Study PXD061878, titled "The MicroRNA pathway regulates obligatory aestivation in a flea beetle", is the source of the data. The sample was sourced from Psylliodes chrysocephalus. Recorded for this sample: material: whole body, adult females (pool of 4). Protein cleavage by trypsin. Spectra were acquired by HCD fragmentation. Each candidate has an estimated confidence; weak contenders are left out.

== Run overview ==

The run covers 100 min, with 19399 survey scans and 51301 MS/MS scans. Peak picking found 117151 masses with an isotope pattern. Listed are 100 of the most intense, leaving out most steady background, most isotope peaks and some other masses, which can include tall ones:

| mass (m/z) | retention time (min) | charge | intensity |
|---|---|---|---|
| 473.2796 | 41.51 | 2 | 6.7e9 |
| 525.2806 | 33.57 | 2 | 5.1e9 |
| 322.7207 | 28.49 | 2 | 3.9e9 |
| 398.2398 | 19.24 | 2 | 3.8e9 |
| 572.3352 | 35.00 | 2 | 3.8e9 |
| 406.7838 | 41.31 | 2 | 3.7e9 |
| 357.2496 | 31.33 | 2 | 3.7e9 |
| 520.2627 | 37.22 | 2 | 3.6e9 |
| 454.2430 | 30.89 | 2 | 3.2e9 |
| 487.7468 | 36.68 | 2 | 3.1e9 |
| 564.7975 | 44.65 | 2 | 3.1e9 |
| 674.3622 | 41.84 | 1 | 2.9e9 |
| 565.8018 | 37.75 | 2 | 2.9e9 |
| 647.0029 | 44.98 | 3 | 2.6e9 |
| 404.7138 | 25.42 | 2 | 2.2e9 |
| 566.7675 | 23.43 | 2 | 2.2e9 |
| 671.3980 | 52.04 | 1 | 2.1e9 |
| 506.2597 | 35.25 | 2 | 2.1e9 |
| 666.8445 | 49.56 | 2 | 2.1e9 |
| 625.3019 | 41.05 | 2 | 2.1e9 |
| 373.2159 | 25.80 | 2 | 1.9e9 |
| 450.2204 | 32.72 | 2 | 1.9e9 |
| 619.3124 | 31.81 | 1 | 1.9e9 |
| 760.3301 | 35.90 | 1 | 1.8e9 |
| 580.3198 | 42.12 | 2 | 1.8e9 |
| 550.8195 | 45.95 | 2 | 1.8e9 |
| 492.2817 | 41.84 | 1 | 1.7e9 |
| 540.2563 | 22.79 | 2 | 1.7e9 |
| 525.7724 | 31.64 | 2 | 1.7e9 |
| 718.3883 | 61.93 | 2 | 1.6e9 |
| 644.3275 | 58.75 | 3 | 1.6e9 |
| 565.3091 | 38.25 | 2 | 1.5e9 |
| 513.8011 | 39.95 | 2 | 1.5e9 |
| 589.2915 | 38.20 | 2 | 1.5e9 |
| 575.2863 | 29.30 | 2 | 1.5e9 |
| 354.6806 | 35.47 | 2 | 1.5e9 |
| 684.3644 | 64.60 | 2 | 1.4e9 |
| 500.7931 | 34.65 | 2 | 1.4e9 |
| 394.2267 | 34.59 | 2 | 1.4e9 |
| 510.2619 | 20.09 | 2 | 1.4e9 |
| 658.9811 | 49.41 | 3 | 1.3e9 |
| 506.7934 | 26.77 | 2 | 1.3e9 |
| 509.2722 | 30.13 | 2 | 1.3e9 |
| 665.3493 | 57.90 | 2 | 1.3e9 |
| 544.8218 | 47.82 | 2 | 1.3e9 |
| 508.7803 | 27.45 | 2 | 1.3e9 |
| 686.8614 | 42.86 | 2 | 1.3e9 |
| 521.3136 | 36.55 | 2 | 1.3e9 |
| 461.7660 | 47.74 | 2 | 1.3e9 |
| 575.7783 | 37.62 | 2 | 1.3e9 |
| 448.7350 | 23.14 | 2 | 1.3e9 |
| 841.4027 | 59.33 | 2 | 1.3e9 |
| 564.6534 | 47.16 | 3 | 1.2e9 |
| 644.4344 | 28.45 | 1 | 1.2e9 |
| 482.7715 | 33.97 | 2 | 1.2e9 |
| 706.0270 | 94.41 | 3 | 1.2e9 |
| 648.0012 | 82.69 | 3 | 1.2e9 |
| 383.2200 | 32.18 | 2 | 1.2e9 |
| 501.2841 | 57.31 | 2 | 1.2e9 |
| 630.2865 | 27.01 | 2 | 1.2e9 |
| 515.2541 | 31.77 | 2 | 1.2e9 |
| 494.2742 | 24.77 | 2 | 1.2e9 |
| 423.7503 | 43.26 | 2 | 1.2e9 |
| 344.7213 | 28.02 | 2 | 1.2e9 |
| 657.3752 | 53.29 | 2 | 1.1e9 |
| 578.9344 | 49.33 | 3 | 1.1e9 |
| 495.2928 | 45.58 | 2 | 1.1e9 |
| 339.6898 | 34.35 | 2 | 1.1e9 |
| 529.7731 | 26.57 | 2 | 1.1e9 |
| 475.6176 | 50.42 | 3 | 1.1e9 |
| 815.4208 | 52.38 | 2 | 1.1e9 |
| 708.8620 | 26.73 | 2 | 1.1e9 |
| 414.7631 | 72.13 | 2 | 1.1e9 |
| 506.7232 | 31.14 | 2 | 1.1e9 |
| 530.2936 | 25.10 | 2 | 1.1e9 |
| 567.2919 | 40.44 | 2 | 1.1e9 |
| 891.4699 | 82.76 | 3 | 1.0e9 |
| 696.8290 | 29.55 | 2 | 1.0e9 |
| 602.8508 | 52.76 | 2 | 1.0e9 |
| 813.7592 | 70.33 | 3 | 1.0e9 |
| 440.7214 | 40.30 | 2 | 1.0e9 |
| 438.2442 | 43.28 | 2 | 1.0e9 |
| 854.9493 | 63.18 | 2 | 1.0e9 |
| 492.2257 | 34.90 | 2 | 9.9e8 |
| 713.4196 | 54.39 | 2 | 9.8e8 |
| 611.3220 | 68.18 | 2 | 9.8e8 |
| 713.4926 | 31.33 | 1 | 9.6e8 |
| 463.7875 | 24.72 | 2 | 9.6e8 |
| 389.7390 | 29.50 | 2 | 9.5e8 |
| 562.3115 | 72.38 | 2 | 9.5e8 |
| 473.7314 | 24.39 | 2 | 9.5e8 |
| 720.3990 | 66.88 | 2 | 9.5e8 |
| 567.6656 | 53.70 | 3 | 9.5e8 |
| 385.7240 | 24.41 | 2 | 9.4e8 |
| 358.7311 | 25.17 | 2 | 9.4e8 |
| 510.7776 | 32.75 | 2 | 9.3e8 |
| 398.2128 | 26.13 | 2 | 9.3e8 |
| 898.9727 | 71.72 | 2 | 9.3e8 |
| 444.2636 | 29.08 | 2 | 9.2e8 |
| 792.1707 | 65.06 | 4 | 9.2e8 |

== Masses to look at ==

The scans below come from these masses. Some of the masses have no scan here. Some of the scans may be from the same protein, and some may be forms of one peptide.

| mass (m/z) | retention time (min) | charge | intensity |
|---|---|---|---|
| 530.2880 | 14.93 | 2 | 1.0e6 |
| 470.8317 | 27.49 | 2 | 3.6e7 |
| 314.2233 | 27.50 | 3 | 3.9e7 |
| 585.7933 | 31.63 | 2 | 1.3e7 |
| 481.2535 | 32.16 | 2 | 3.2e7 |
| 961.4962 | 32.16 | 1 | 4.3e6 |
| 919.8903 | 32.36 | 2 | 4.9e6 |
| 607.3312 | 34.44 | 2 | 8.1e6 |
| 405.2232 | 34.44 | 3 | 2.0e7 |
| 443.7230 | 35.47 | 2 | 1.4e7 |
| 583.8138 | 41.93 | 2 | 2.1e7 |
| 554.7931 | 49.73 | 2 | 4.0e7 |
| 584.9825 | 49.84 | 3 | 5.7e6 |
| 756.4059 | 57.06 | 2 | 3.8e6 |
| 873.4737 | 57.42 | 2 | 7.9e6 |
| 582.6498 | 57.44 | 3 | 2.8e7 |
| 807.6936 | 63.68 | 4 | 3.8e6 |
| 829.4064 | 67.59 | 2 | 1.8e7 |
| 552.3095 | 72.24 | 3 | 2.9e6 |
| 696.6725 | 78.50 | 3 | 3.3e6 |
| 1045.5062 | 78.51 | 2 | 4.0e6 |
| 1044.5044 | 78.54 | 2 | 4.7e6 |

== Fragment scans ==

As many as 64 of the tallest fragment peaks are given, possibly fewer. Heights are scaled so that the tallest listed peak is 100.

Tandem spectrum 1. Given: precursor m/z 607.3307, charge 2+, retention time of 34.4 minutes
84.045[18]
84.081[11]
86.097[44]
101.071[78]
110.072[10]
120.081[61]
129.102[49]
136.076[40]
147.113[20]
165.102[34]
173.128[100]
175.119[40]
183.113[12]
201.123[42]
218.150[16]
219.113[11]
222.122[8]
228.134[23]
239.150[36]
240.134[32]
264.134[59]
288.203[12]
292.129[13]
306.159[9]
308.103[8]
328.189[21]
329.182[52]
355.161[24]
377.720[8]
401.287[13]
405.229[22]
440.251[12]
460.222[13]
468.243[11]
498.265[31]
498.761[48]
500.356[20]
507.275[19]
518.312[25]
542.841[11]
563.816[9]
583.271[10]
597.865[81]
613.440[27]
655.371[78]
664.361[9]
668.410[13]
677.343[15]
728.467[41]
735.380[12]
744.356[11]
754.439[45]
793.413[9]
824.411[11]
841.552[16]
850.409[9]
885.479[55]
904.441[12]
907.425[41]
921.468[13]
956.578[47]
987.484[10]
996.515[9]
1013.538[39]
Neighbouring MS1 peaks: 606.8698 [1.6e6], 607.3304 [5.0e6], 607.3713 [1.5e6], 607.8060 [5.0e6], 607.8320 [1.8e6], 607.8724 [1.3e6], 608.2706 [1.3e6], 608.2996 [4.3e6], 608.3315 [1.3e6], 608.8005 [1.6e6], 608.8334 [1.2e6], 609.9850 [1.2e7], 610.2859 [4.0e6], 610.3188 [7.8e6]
Sequence: SLQMVHIVMR, secure
Identified fragments:
84.045,Q-NH3 immonium
86.097,L/I immonium
101.071,Q immonium
110.072,H immonium
173.128,a(2)
175.119,y(1)
183.113,b(2)-H2O
201.123,b(2)
306.159,y(2)
328.189,y(5)(2+)
329.182,b(3)
377.720,y(6)(2+)
405.229,y(3)
460.222,b(4)
498.761,y(8)-NH3(2+)
507.275,y(8)(2+)
518.312,y(4)
563.816,y(9)(2+)
655.371,y(5)
754.439,y(6)
885.479,y(7)
996.515,y(8)-NH3
1013.538,y(8)

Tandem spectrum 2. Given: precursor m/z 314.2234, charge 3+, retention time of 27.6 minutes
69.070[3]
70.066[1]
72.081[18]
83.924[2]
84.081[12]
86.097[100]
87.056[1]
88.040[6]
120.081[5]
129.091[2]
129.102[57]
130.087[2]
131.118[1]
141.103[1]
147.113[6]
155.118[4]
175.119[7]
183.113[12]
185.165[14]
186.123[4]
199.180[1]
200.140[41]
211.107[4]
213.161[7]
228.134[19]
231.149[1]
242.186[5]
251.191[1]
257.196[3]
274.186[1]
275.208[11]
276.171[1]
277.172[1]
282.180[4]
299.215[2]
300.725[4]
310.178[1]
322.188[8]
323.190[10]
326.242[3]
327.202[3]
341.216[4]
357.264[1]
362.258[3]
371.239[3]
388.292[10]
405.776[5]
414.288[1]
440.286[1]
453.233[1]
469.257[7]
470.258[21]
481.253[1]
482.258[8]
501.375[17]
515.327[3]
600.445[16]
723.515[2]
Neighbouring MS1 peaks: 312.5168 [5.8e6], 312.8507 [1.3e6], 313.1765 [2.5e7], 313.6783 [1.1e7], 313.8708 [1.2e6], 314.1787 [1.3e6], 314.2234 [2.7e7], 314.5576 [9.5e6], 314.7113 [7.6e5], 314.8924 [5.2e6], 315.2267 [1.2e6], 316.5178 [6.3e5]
Sequence: LIGGVLLKK, secure
Identified fragments:
72.081,V immonium
84.081,K-NH3 immonium
86.097,L/I immonium
129.102,y(1)-H2O
130.087,y(1)-NH3
147.113,y(1)
199.180,a(2)
228.134,int IGG
251.191,y(4)(2+)
257.196,y(2)-H2O
275.208,y(2)
300.725,y(5)(2+)
326.242,int VLL
327.202,int IGGV
341.216,b(4)
388.292,y(3)
405.776,y(8)-NH3(2+)
414.288,y(8)(2+)
440.286,b(5)
501.375,y(4)
600.445,y(5)

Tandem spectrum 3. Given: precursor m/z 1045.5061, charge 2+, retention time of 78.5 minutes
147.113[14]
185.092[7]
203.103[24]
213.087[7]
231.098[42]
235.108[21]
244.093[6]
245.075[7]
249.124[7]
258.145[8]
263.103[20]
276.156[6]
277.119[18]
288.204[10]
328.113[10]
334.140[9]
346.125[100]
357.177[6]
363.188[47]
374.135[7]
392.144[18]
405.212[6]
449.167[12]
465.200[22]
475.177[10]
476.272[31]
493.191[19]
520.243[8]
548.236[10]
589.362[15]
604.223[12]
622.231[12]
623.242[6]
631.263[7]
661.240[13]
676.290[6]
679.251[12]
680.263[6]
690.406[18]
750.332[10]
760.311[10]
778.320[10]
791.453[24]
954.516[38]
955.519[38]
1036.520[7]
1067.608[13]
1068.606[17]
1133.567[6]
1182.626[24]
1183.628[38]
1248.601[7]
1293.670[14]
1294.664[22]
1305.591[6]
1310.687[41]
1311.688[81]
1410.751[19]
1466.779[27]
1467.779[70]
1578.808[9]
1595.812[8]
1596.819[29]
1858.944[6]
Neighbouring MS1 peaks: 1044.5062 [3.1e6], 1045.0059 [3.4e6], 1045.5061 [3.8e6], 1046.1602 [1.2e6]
Sequence: TEDFEGVQDIYTTLLSEK picked at isotope +2, secure
Identified fragments:
147.113,y(1)
203.103,a(2)
213.087,b(2)-H2O
231.098,b(2)
235.108,int DF-CO
244.093,int QD
245.075,int ED
249.124,int FE-CO
258.145,y(2)-H2O
263.103,int DF
276.156,y(2)
277.119,int FE
328.113,b(3)-H2O
334.140,int FEG
346.125,b(3)
357.177,int QDI
363.188,y(3)
374.135,int EDF-H2O
392.144,int EDF
449.167,int DFEG
465.200,a(4)
475.177,b(4)-H2O
476.272,y(4)
493.191,b(4)
520.243,int QDIY
589.362,y(5)
604.223,b(5)-H2O
622.231,b(5)
661.240,b(6)-H2O
679.251,b(6)
690.406,y(6)
750.332,a(7)
760.311,b(7)-H2O
778.320,b(7)
791.453,y(7)
954.516,y(8)
955.519,y(8) M+1
1067.608,y(9)
1068.606,y(9) M+1
1182.626,y(10)
1183.628,y(10) M+1
1293.670,y(11)-NH3
1294.664,y(11)-NH3 M+1
1310.687,y(11)
1311.688,y(11) M+1
1466.779,y(13)
1467.779,y(13) M+1
1578.808,y(14)-NH3
1595.812,y(14)
1596.819,y(14) M+1

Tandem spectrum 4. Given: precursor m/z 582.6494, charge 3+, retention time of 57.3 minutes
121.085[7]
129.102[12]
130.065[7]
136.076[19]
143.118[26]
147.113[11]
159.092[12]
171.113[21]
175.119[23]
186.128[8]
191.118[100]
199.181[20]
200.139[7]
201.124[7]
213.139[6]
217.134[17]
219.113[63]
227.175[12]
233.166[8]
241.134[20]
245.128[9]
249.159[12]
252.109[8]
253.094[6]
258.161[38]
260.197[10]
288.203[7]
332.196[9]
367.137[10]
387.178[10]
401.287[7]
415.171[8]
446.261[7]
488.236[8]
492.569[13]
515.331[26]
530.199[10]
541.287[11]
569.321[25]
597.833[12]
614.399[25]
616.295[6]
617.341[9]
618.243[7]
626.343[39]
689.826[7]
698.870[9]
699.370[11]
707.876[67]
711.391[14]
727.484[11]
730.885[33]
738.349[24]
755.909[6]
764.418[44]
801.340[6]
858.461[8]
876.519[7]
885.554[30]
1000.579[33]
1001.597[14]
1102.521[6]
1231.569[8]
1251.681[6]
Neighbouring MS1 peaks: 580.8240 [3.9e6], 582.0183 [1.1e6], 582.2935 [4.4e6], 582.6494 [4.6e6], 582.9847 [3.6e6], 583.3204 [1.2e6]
Sequence: AFLYGGHDGTIVNLLR, secure
Identified fragments:
136.076,Y immonium
175.119,y(1)
191.118,a(2)
199.181,int LL-CO
219.113,b(2)
227.175,int LL
252.109,int GGH
253.094,int HD
288.203,y(2)
332.196,b(3)
367.137,int GGHD
401.287,y(3)
415.171,int YGGH
515.331,y(4)
569.321,y(10)(2+)
597.833,y(11)(2+)
614.399,y(5)
617.341,y(12)-H2O(2+)
626.343,y(12)(2+)
698.870,y(13)-H2O(2+)
699.370,y(13)-H2O(2+) M+1
707.876,y(13)(2+)
727.484,y(6)
755.909,y(14)-NH3(2+)
764.418,y(14)(2+)
885.554,y(8)
1000.579,y(9)
1251.681,y(12)

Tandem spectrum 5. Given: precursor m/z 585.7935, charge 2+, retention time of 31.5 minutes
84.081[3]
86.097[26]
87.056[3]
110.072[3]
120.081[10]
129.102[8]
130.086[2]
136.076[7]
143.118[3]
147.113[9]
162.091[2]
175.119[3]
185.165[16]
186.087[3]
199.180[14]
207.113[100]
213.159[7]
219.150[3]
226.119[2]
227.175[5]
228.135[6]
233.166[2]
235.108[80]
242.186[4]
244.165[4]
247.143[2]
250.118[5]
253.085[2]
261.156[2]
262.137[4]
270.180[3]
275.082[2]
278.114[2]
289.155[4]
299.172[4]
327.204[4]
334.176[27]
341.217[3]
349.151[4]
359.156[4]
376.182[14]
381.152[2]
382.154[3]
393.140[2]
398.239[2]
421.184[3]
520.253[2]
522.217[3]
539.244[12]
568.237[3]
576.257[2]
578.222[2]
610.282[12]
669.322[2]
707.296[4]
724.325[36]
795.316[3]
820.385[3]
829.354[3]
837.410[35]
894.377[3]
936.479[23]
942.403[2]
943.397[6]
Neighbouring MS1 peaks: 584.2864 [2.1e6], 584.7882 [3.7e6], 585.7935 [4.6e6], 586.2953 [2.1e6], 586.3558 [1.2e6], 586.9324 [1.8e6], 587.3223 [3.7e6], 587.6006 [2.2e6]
Sequence: SFVINAYNDK, secure
Identified fragments:
84.081,K-NH3 immonium
86.097,L/I immonium
87.056,N immonium
120.081,F immonium
129.102,y(1)-H2O
130.086,y(1)-NH3
136.076,Y immonium
147.113,y(1)
185.165,int VI-CO
186.087,int NA
207.113,a(2)
213.159,int VI
219.150,int FV-CO
228.135,int IN
235.108,b(2)
247.143,int FV
250.118,int YN-CO
262.137,y(2)
278.114,int YN
299.172,int INA
327.204,int VIN
334.176,b(3)
349.151,int NAY
359.156,y(3)-NH3
376.182,y(3)
393.140,int YND
398.239,int VINA
522.217,y(4)-NH3
539.244,y(4)
610.282,y(5)
707.296,y(6)-NH3
724.325,y(6)
820.385,y(7)-NH3
837.410,y(7)
936.479,y(8)

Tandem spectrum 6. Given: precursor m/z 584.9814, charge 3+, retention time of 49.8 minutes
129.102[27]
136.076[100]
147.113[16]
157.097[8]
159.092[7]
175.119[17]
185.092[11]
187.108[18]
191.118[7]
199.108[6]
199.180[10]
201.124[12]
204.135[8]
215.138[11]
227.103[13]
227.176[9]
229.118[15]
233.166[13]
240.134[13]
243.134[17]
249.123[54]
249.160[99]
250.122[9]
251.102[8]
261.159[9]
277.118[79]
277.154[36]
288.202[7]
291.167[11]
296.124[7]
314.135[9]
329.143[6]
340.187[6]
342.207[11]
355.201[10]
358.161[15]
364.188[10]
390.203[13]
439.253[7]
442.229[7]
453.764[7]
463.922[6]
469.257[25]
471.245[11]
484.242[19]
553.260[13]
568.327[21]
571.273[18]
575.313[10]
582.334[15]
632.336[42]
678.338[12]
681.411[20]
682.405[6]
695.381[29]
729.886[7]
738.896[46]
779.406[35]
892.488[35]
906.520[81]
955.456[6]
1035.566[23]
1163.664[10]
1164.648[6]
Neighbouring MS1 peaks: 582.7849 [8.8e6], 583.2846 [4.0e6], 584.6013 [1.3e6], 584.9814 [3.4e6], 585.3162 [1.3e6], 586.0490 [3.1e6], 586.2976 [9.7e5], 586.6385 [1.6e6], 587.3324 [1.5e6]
Sequence: LYSPEKEPQLVFFR, secure
Identified fragments:
136.076,Y immonium
157.097,int SP-CO
175.119,y(1)
185.092,int SP
199.108,int PE-CO
227.103,int PE
249.160,a(2)
251.102,int YS
277.154,b(2)
296.124,int SPE-H2O
314.135,int SPE
355.201,int PEK
364.188,b(3)
442.229,int SPEK
453.764,y(7)(2+)
463.922,y(11)(3+)
469.257,y(3)
484.242,int PEKE
568.327,y(4)
582.334,y(9)(2+)
681.411,y(5)
695.381,y(11)(2+)
729.886,y(12)-H2O(2+)
738.896,y(12)(2+)
906.520,y(7)
1035.566,y(8)
1163.664,y(9)
Probably mixed in: FELFGGNISGK (2+, m/z 584.80): y(1) 147.113, y(2) 204.135, b(2) 277.118, y(3) 291.167, b(3) 390.203, y(6) 575.313, y(7) 632.336, y(8) 779.406, y(9) 892.488

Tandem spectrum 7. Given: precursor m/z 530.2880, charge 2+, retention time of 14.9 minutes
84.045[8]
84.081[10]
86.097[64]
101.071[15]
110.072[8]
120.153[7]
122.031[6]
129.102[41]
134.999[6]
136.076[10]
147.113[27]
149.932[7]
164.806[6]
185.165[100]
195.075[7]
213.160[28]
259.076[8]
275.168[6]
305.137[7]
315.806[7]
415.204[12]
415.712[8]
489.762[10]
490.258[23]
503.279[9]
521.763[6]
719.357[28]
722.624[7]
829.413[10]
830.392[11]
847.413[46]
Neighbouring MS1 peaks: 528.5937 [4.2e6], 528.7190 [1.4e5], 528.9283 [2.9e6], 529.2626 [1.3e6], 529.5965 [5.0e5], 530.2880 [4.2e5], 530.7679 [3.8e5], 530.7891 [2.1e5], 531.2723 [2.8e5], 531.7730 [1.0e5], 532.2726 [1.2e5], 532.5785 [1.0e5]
Sequence: VIQSEEVQK, probable
Identified fragments:
84.045,E-H2O immonium
84.081,K-NH3 immonium
86.097,L/I immonium
101.071,Q immonium
129.102,y(1)-H2O
147.113,y(1)
185.165,a(2)
213.160,b(2)
275.168,y(2)
415.204,y(7)-H2O(2+)
503.279,y(4)
719.357,y(6)
829.413,y(7)-H2O
830.392,y(7)-NH3
847.413,y(7)

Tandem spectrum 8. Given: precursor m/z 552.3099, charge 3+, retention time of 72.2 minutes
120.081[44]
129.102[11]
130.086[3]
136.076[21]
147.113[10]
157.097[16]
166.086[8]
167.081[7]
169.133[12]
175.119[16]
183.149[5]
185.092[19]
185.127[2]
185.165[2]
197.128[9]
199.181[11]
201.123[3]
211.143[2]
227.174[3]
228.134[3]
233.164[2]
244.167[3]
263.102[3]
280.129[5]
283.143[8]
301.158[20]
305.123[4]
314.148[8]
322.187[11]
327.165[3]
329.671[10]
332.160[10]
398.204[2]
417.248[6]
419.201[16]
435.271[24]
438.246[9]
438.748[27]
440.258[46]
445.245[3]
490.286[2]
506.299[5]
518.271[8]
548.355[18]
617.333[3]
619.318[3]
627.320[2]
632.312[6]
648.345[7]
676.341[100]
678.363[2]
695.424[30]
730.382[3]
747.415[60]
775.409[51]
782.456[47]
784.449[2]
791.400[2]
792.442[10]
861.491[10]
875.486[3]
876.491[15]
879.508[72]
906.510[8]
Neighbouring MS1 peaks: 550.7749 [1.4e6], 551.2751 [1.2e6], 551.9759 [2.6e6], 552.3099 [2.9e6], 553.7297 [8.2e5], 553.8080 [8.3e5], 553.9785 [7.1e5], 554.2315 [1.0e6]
Sequence: RFDVTGVPSFILFR picked at isotope +1, secure
Identified fragments:
120.081,F immonium
129.102,int GV-CO
157.097,int GV
167.081,int PS-H2O
169.133,int VP-CO
175.119,y(1)
185.092,int PS
197.128,int VP
199.181,int IL-CO
201.123,int VT
227.174,int IL
263.102,int FD
301.158,b(5)-H2O(2+)
314.148,int PSF-H2O
322.187,y(2)
329.671,b(6)-H2O(2+)
332.160,int PSF
419.201,b(3)
435.271,y(3)
440.258,y(7)(2+)
445.245,int PSFI
518.271,b(4)
548.355,y(4)
619.318,b(5)
648.345,a(6)
676.341,b(6)
695.424,y(5)
747.415,a(7)
775.409,b(7)
782.456,y(6)
861.491,y(7)-H2O
879.508,y(7)

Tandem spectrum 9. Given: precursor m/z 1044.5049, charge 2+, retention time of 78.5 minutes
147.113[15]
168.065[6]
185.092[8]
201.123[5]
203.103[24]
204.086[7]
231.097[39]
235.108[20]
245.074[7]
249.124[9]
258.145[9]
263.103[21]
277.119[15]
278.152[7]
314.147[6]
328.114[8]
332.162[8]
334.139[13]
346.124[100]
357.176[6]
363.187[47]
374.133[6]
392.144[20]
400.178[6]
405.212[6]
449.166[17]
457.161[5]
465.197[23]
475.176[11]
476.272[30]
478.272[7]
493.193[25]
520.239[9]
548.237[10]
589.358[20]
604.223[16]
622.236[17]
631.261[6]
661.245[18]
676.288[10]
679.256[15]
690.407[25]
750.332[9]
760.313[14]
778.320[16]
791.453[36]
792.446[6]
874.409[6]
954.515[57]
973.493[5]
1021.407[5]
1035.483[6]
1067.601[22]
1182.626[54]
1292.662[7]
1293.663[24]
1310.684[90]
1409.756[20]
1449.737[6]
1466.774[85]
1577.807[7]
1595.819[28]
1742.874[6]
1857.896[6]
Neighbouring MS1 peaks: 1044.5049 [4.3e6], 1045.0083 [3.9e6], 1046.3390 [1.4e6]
Sequence: TEDFEGVQDIYTTLLSEK, secure
Identified fragments:
147.113,y(1)
201.123,int LS
203.103,a(2)
231.097,b(2)
235.108,int DF-CO
249.124,int FE-CO
258.145,y(2)-H2O
263.103,int DF
277.119,int FE
328.114,b(3)-H2O
334.139,int FEG
346.124,b(3)
357.176,int QDI
363.187,y(3)
374.133,int EDF-H2O
392.144,int EDF
449.166,int DFEG
465.197,a(4)
476.272,y(4)
493.193,b(4)
520.239,int QDIY
589.358,y(5)
604.223,b(5)-H2O
622.236,b(5)
661.245,b(6)-H2O
679.256,b(6)
690.407,y(6)
750.332,a(7)
760.313,b(7)-H2O
778.320,b(7)
791.453,y(7)
954.515,y(8)
1021.407,b(9)
1067.601,y(9)
1182.626,y(10)
1292.662,y(11)-H2O
1293.663,y(11)-NH3
1310.684,y(11)
1409.756,y(12)
1449.737,y(13)-NH3
1466.774,y(13)
1577.807,y(14)-H2O
1595.819,y(14)
1742.874,y(15)
1857.896,y(16)

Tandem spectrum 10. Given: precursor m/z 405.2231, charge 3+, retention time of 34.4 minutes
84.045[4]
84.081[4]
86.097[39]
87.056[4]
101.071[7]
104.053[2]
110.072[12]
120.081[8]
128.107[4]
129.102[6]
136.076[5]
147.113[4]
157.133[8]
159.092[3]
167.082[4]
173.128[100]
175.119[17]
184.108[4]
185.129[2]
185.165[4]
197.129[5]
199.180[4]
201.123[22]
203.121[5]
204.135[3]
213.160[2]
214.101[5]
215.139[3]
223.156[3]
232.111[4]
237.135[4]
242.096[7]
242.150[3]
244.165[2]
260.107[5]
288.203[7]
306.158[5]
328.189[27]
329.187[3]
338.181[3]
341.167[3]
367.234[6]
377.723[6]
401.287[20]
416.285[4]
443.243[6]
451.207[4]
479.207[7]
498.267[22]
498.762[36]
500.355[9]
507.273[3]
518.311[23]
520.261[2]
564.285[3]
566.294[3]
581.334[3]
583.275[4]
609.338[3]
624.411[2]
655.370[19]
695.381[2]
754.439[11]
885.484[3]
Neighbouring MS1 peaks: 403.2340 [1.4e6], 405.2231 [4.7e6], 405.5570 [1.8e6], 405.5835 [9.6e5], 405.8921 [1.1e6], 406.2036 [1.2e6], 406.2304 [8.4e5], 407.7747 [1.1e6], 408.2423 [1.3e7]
The same neutral mass as scan 1, in a different charge state and at about the same time. The peaks in common include that scan's y(2), y(4), y(5), y(5)(2+), y(6), y(6)(2+), y(7) and y(8)(2+).
Sequence: SLQMVHIVMR, secure
Identified fragments:
84.045,Q-NH3 immonium
86.097,L/I immonium
101.071,Q immonium
104.053,M immonium
110.072,H immonium
173.128,a(2)
175.119,y(1)
185.165,int IV-CO
201.123,b(2)
213.160,int IV
232.111,int QM-CO
237.135,int VH
242.150,int LQ
260.107,int QM
306.158,y(2)
328.189,y(5)(2+)
377.723,y(6)(2+)
443.243,y(7)(2+)
498.762,y(8)-NH3(2+)
507.273,y(8)(2+)
518.311,y(4)
655.370,y(5)
754.439,y(6)
885.484,y(7)

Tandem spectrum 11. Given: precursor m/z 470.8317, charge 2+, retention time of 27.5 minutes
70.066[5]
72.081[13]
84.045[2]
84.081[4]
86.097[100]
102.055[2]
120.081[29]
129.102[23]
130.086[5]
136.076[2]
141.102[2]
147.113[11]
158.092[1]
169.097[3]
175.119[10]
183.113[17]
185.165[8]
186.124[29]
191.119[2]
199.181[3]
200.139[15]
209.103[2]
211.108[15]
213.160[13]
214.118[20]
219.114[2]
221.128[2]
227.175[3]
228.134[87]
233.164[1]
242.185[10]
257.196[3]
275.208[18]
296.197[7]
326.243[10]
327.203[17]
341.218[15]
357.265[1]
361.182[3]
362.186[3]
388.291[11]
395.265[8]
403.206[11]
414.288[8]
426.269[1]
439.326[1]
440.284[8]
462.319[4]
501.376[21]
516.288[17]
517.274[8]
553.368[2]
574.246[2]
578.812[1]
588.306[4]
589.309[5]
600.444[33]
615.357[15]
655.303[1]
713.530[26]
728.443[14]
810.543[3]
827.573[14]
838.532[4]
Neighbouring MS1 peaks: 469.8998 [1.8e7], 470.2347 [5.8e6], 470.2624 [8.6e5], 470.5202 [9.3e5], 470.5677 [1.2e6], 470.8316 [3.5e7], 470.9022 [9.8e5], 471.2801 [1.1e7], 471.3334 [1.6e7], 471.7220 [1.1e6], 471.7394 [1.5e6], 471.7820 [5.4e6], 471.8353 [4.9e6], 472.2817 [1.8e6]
The same neutral mass as scan 2, in a different charge state and at about the same time. Shared peaks include scan 2's b(4), b(5), y(1), y(2), y(3), y(4), y(5) and y(8)(2+).
Sequence: LIGGVLLKK, secure
Identified fragments:
72.081,V immonium
84.081,K-NH3 immonium
86.097,L/I immonium
129.102,y(1)-H2O
130.086,y(1)-NH3
147.113,y(1)
199.181,a(2)
227.175,b(2)
228.134,int IGG
257.196,y(2)-H2O
275.208,y(2)
326.243,int VLL
341.218,b(4)
388.291,y(3)
414.288,y(8)(2+)
440.284,b(5)
462.319,prec-NH3(2+)
501.376,y(4)
553.368,b(6)
600.444,y(5)
810.543,y(8)-NH3
827.573,y(8)
Probably mixed in: NVLVIGGGGR (2+, m/z 471.28): y(1) 175.119, b(2) 214.118, b(3) 327.203, y(5) 403.206, b(4) 426.269, y(6) 516.288, y(7) 615.357, y(8) 728.443

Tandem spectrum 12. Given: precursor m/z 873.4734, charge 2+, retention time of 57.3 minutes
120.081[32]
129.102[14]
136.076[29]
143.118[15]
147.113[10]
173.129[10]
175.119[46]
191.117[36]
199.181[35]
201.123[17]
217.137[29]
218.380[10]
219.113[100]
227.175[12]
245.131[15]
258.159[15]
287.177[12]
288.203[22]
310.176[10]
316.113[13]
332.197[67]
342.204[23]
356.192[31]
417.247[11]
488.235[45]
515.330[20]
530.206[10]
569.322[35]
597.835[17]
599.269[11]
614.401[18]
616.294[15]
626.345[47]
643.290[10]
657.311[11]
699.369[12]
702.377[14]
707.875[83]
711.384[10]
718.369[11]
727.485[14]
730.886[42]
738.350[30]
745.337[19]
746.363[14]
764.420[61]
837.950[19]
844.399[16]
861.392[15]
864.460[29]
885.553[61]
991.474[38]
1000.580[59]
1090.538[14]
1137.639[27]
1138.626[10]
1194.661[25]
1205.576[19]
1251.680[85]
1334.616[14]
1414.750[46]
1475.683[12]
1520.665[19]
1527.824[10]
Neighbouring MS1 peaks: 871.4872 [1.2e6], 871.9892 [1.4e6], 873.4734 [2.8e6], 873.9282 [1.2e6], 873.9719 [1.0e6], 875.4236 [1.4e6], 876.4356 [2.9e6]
The same neutral mass as scan 4, in a different charge state and at about the same time. Shared peaks include scan 4's y(8), y(9), y(10)(2+), y(11)(2+), y(12), y(12)(2+), y(13)(2+) and y(14)(2+).
Sequence: AFLYGGHDGTIVNLLR, secure
Identified fragments:
120.081,F immonium
136.076,Y immonium
175.119,y(1)
191.117,a(2)
219.113,b(2)
288.203,y(2)
332.197,b(3)
515.330,y(4)
569.322,y(10)(2+)
597.835,y(11)(2+)
614.401,y(5)
626.345,y(12)(2+)
699.369,y(13)-NH3(2+)
707.875,y(13)(2+)
718.369,a(7)
727.485,y(6)
746.363,b(7)
764.420,y(14)(2+)
837.950,y(15)(2+)
861.392,b(8)
864.460,prec-H2O(2+)
885.553,y(8)
1000.580,y(9)
1137.639,y(10)
1194.661,y(11)
1251.680,y(12)
1414.750,y(13)
1527.824,y(14)
Probably mixed in: LLDAEDVFVEQPDEK (2+, m/z 873.92): y(1) 147.113, b(2) 227.175, b(3) 342.204, y(4) 488.235, y(5) 616.294, b(6) 657.311, y(6) 745.337, y(8) 991.474, y(9) 1090.538, y(10) 1205.576, y(11) 1334.616

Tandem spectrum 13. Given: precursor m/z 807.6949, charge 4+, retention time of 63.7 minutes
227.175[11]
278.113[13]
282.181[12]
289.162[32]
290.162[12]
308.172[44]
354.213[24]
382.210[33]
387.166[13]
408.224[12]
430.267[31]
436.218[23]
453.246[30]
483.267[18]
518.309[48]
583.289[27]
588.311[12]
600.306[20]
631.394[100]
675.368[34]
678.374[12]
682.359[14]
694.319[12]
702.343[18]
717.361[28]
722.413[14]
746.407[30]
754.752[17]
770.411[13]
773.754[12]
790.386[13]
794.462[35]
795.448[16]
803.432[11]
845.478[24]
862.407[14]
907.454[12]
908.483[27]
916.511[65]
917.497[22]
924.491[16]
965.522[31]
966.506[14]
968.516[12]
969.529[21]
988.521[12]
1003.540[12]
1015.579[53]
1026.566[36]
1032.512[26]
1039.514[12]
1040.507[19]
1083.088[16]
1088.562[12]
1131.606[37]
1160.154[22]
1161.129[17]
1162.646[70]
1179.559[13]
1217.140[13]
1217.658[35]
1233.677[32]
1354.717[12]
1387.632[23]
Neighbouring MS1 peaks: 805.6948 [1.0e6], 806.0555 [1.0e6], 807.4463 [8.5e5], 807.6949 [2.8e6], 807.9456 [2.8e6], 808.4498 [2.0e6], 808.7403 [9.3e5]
Sequence: HGIPLLYNGPLNDELILHTLTTNKEPVSK picked at isotope +1, probable
Identified fragments:
290.162,b(3)-H2O
308.172,b(3)
382.210,int NGPL
430.267,y(4)
453.246,int HTLT
483.267,b(9)(2+)
518.309,b(5)
631.394,b(6)
722.413,y(19)(3+)
754.752,y(20)(3+)
773.754,y(21)(3+)
794.462,b(7)
908.483,b(8)
965.522,b(9)
969.529,y(17)(2+)
1003.540,y(9)
1026.566,y(18)(2+)
1083.088,y(19)(2+)
1131.606,y(20)(2+)
1160.154,y(21)(2+)
1217.140,y(22)(2+)
1217.658,y(11)
1354.717,y(12)

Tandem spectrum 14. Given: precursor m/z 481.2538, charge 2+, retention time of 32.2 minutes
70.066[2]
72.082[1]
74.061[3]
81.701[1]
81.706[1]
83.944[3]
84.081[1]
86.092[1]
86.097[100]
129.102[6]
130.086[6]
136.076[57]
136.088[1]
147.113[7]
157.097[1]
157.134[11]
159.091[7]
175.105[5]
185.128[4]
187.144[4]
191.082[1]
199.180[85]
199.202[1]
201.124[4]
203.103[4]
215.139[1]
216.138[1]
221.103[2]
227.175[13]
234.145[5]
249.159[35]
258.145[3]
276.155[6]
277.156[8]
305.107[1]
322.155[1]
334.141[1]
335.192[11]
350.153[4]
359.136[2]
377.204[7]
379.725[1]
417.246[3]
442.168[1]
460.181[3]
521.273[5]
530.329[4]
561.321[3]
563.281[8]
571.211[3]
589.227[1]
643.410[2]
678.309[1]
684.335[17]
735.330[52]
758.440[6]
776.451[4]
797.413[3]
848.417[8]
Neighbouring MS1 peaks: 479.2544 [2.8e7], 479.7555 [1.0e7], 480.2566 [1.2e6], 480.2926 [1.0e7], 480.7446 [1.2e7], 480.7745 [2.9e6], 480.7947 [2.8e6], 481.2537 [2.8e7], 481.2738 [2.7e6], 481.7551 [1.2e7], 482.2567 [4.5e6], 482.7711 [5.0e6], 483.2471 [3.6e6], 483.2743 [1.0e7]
Sequence: LIGDWTEK, secure
Identified fragments:
74.061,T immonium
84.081,K-NH3 immonium
86.097,L/I immonium
129.102,y(1)-H2O
130.086,y(1)-NH3
147.113,y(1)
159.091,W immonium
199.180,a(2)
227.175,b(2)
258.145,y(2)-H2O
276.155,y(2)
359.136,int GDW
377.204,y(3)
460.181,int GDWT
563.281,y(4)
678.309,y(5)
735.330,y(6)
848.417,y(7)

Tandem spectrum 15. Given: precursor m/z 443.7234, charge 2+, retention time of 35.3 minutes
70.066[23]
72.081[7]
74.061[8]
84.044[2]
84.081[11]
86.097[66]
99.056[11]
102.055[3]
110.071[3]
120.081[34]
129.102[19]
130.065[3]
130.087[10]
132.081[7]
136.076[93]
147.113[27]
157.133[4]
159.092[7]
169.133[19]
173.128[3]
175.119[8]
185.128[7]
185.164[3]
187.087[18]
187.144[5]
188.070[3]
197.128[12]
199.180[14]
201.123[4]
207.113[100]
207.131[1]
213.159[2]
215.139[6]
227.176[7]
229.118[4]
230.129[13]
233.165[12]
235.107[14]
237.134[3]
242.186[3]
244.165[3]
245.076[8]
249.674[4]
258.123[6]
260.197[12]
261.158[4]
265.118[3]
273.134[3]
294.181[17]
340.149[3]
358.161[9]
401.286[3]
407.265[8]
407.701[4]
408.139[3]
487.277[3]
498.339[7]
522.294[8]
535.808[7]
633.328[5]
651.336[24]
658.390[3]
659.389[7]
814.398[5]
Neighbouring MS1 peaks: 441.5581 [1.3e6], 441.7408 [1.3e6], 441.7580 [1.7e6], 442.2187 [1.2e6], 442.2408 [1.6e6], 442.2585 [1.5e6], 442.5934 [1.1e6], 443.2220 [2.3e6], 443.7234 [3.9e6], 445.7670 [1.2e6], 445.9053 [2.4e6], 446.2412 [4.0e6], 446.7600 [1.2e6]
Sequence: AYEDLFK picked at isotope +1, secure
Identified fragments:
84.044,E-H2O immonium
84.081,K-NH3 immonium
86.097,L/I immonium
102.055,E immonium
120.081,F immonium
129.102,y(1)-H2O
130.087,y(1)-NH3
136.076,Y immonium
147.113,y(1)
201.123,int DL-CO
207.113,a(2)
229.118,int DL
233.165,int LF-CO
235.107,b(2)
245.076,int ED
261.158,int LF
294.181,y(2)
340.149,int EDL-H2O
358.161,int EDL
407.265,y(3)
407.701,y(6)(2+)
408.139,int YED
522.294,y(4)
633.328,y(5)-H2O
651.336,y(5)
814.398,y(6)

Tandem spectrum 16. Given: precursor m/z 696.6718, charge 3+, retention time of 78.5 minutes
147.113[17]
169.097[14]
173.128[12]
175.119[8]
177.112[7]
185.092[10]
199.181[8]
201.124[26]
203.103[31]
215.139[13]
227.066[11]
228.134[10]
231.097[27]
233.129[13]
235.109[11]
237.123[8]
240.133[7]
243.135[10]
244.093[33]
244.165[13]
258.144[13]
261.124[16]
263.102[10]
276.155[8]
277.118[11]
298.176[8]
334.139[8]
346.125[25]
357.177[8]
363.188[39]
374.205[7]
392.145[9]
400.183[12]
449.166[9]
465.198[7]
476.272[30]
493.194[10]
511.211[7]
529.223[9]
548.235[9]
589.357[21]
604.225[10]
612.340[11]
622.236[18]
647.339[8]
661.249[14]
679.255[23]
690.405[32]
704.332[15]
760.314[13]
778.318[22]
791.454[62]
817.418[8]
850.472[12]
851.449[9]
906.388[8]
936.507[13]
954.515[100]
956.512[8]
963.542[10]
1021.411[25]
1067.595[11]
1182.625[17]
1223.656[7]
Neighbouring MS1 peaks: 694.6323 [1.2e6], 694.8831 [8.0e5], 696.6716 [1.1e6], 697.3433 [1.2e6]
Same neutral mass as scan 9, at another charge and at about the same time. The peaks in common include that scan's y(3), y(4), y(5), y(6), y(7), y(8), y(9) and y(10).
Sequence: TEDFEGVQDIYTTLLSEK, secure
Identified fragments:
147.113,y(1)
173.128,int LS-CO
201.124,int LS
203.103,a(2)
215.139,int TL
228.134,int VQ
231.097,b(2)
235.109,int DF-CO
244.093,int QD
258.144,y(2)-H2O
263.102,int DF
276.155,y(2)
277.118,int FE
334.139,int FEG
346.125,b(3)
357.177,int QDI
363.188,y(3)
392.145,int EDF
400.183,int GVQD
449.166,int DFEG
465.198,a(4)
476.272,y(4)
493.194,b(4)
589.357,y(5)
604.225,b(5)-H2O
622.236,b(5)
647.339,y(11)-NH3(2+)
661.249,b(6)-H2O
679.255,b(6)
690.405,y(6)
760.314,b(7)-H2O
778.318,b(7)
791.454,y(7)
906.388,b(8)
936.507,y(8)-H2O
954.515,y(8)
1021.411,b(9)
1067.595,y(9)
1182.625,y(10)

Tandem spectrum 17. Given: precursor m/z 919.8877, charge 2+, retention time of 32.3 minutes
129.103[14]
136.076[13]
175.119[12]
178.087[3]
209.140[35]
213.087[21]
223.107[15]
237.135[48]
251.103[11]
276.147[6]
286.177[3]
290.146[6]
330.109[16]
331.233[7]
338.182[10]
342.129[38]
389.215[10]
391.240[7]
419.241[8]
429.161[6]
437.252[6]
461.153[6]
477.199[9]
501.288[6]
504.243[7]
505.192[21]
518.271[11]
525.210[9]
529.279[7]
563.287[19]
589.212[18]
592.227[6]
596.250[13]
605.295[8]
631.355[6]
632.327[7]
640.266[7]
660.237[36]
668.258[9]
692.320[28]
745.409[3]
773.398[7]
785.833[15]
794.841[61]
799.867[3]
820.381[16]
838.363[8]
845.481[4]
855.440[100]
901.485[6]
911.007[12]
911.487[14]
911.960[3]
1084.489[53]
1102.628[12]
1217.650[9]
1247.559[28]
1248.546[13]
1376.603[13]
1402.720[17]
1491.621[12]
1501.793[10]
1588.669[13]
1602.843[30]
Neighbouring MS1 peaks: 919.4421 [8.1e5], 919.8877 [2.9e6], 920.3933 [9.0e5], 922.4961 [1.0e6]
Sequence: YSPDEYYTQSTDVDR, secure
Identified fragments:
136.076,Y immonium
175.119,y(1)
223.107,a(2)
251.103,b(2)
290.146,y(2)
342.129,int PDE
389.215,y(3)
429.161,int SPDE
504.243,y(4)
505.192,int PDEY
592.227,b(5)
605.295,y(5)
668.258,int PDEYY
692.320,y(6)
785.833,y(13)-H2O(2+)
794.841,y(13)(2+)
820.381,y(7)
838.363,y(14)(2+)
1084.489,y(9)
1247.559,y(10)
1376.603,y(11)
1491.621,y(12)
1588.669,y(13)

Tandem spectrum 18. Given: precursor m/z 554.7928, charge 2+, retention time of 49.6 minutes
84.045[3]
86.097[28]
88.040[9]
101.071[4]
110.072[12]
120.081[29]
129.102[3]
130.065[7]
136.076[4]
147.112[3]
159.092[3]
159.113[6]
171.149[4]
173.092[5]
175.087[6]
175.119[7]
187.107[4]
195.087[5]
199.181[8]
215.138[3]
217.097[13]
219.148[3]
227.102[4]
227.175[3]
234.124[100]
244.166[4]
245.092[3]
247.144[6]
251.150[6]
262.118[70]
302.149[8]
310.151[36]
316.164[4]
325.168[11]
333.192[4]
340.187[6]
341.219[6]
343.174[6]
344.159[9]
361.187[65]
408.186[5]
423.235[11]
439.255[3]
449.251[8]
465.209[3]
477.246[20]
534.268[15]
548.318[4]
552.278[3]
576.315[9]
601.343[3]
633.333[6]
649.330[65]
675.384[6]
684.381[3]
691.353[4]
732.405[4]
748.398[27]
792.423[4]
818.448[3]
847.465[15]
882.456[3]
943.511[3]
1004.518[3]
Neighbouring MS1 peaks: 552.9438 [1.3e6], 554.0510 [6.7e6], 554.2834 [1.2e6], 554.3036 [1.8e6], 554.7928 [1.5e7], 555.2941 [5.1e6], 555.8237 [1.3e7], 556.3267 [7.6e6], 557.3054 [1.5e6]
Sequence: NFVVPELHGP, secure
Identified fragments:
84.045,E-H2O immonium
86.097,L/I immonium
110.072,H immonium
120.081,F immonium
173.092,y(2)
195.087,int HG
219.148,int FV-CO
227.102,int PE
234.124,a(2)
245.092,b(2)-NH3
247.144,int FV
251.150,int LH
262.118,b(2)
310.151,y(3)
316.164,y(6)-H2O(2+)
325.168,y(6)(2+)
333.192,a(3)
340.187,int PEL
343.174,b(3)-H2O
344.159,b(3)-NH3
361.187,b(3)
423.235,y(4)
439.255,int VPEL
477.246,int PELH
534.268,y(5)-H2O
552.278,y(5)
649.330,y(6)
748.398,y(7)
847.465,y(8)

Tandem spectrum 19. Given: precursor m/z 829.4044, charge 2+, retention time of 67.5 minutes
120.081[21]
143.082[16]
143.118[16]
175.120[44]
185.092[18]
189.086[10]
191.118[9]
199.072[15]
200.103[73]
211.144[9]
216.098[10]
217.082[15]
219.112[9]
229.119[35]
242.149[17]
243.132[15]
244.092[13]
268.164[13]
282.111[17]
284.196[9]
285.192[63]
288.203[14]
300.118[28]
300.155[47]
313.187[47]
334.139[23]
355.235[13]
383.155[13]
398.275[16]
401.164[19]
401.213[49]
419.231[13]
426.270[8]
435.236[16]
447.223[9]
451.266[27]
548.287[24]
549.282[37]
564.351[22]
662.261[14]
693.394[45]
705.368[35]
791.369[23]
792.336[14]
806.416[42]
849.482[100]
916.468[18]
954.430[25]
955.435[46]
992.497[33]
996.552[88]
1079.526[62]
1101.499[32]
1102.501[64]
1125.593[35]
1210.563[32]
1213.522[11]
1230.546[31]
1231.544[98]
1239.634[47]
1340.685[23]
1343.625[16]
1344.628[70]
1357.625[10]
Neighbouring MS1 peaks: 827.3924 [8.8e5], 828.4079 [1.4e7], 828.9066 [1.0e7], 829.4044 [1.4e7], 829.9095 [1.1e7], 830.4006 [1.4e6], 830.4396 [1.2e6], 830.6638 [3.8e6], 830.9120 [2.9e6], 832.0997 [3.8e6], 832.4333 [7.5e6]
Sequence: DTTTNEFGVEIYLR, secure
Identified fragments:
120.081,F immonium
175.120,y(1)
189.086,a(2)
199.072,b(2)-H2O
217.082,b(2)
288.203,y(2)
300.118,b(3)-H2O
334.139,int EFG
401.164,b(4)-H2O
451.266,y(3)
564.351,y(4)
662.261,b(6)
693.394,y(5)
849.482,y(7)
996.552,y(8)
1125.593,y(9)
1239.634,y(10)
1340.685,y(11)

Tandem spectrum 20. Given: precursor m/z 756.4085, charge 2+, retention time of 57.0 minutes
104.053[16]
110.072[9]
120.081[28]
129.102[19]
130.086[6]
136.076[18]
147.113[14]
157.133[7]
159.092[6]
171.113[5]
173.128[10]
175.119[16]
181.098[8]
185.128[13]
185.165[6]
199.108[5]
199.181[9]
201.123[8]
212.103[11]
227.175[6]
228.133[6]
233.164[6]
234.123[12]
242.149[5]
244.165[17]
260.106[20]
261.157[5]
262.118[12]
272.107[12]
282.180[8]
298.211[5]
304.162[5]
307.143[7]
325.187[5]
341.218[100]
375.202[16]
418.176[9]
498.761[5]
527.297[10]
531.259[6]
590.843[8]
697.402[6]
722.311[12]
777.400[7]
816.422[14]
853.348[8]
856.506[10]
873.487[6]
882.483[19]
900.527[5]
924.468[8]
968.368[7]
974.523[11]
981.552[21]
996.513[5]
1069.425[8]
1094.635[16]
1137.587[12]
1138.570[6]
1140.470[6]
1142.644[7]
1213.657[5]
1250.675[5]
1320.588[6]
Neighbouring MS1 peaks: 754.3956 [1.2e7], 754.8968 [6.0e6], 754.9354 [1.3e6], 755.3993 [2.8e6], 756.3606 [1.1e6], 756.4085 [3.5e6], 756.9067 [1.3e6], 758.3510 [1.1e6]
Sequence: ASMQLVNAGLWPPK, secure
Identified fragments:
104.053,M immonium
129.102,y(1)-H2O
130.086,y(1)-NH3
147.113,y(1)
159.092,W immonium
242.149,int AGL
244.165,y(2)
272.107,b(3)-H2O
341.218,y(3)
418.176,b(4)
527.297,y(4)
531.259,b(5)
697.402,y(6)
882.483,y(8)
981.552,y(9)
1094.635,y(10)

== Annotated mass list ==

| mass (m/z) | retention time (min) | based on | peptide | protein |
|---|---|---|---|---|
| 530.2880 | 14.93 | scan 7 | VIQSEEVQK | Acid phosphatase (A0A9P0D4T7) |
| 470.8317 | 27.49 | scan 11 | LIGGVLLKK | Acid phosphatase (A0A9P0D4T7) |
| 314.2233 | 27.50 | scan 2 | LIGGVLLKK | Acid phosphatase (A0A9P0D4T7) |
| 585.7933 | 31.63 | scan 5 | SFVINAYNDK | Acid phosphatase (A0A9P0D4T7) |
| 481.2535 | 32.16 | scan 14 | LIGDWTEK | Acid phosphatase (A0A9P0D4T7) |
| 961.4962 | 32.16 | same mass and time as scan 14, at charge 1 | LIGDWTEK | Acid phosphatase (A0A9P0D4T7) |
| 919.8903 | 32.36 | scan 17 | YSPDEYYTQSTDVDR | Acid phosphatase (A0A9P0D4T7) |
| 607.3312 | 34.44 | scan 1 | SLQMVHIVMR | Acid phosphatase (A0A9P0D4T7) |
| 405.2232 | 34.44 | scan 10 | SLQMVHIVMR | Acid phosphatase (A0A9P0D4T7) |
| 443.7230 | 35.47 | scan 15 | AYEDLFK picked at isotope +1 | Acid phosphatase (A0A9P0D4T7) |
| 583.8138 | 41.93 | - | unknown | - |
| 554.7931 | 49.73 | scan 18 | NFVVPELHGP | Acid phosphatase (A0A9P0D4T7) |
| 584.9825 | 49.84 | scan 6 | LYSPEKEPQLVFFR | Thioredoxin domain-containing protein (A0A9P0CEC5) |
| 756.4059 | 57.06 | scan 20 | ASMQLVNAGLWPPK | Acid phosphatase (A0A9P0D4T7) |
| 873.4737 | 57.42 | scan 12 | AFLYGGHDGTIVNLLR | Acid phosphatase (A0A9P0D4T7) |
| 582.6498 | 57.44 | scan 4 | AFLYGGHDGTIVNLLR | Acid phosphatase (A0A9P0D4T7) |
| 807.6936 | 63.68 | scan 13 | HGIPLLYNGPLNDELILHTLTTNKEPVSK picked at isotope +1 | Thioredoxin domain-containing protein (A0A9P0CEC5) |
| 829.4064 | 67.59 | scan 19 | DTTTNEFGVEIYLR | Acid phosphatase (A0A9P0D4T7) |
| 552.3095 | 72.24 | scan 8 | RFDVTGVPSFILFR picked at isotope +1 | Thioredoxin domain-containing protein (A0A9P0CEC5) |
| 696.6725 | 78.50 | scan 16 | TEDFEGVQDIYTTLLSEK | Acid phosphatase (A0A9P0D4T7) |
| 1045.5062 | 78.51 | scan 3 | TEDFEGVQDIYTTLLSEK picked at isotope +2 | Acid phosphatase (A0A9P0D4T7) |
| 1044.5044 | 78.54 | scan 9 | TEDFEGVQDIYTTLLSEK | Acid phosphatase (A0A9P0D4T7) |

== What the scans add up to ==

- Scans 1, 2, 3, 4, 5, 7, 9, 10, 11, 12, 14, 15, 16, 17, 18, 19 and 20: 12 peptides of Acid phosphatase (PSYICH_LOCUS10481, A0A9P0D4T7). These scans cover residues 37-46, 101-115, 118-131, 173-181, 185-191, 201-218, 243-252, 256-272, 281-296, 319-332 and 378-387 of its 387 residues.
- Scans 6, 8 and 13: 3 peptides of Thioredoxin domain-containing protein (PSYICH_LOCUS1793, A0A9P0CEC5). These scans cover residues 83-125 and 194-207 of its 285 residues.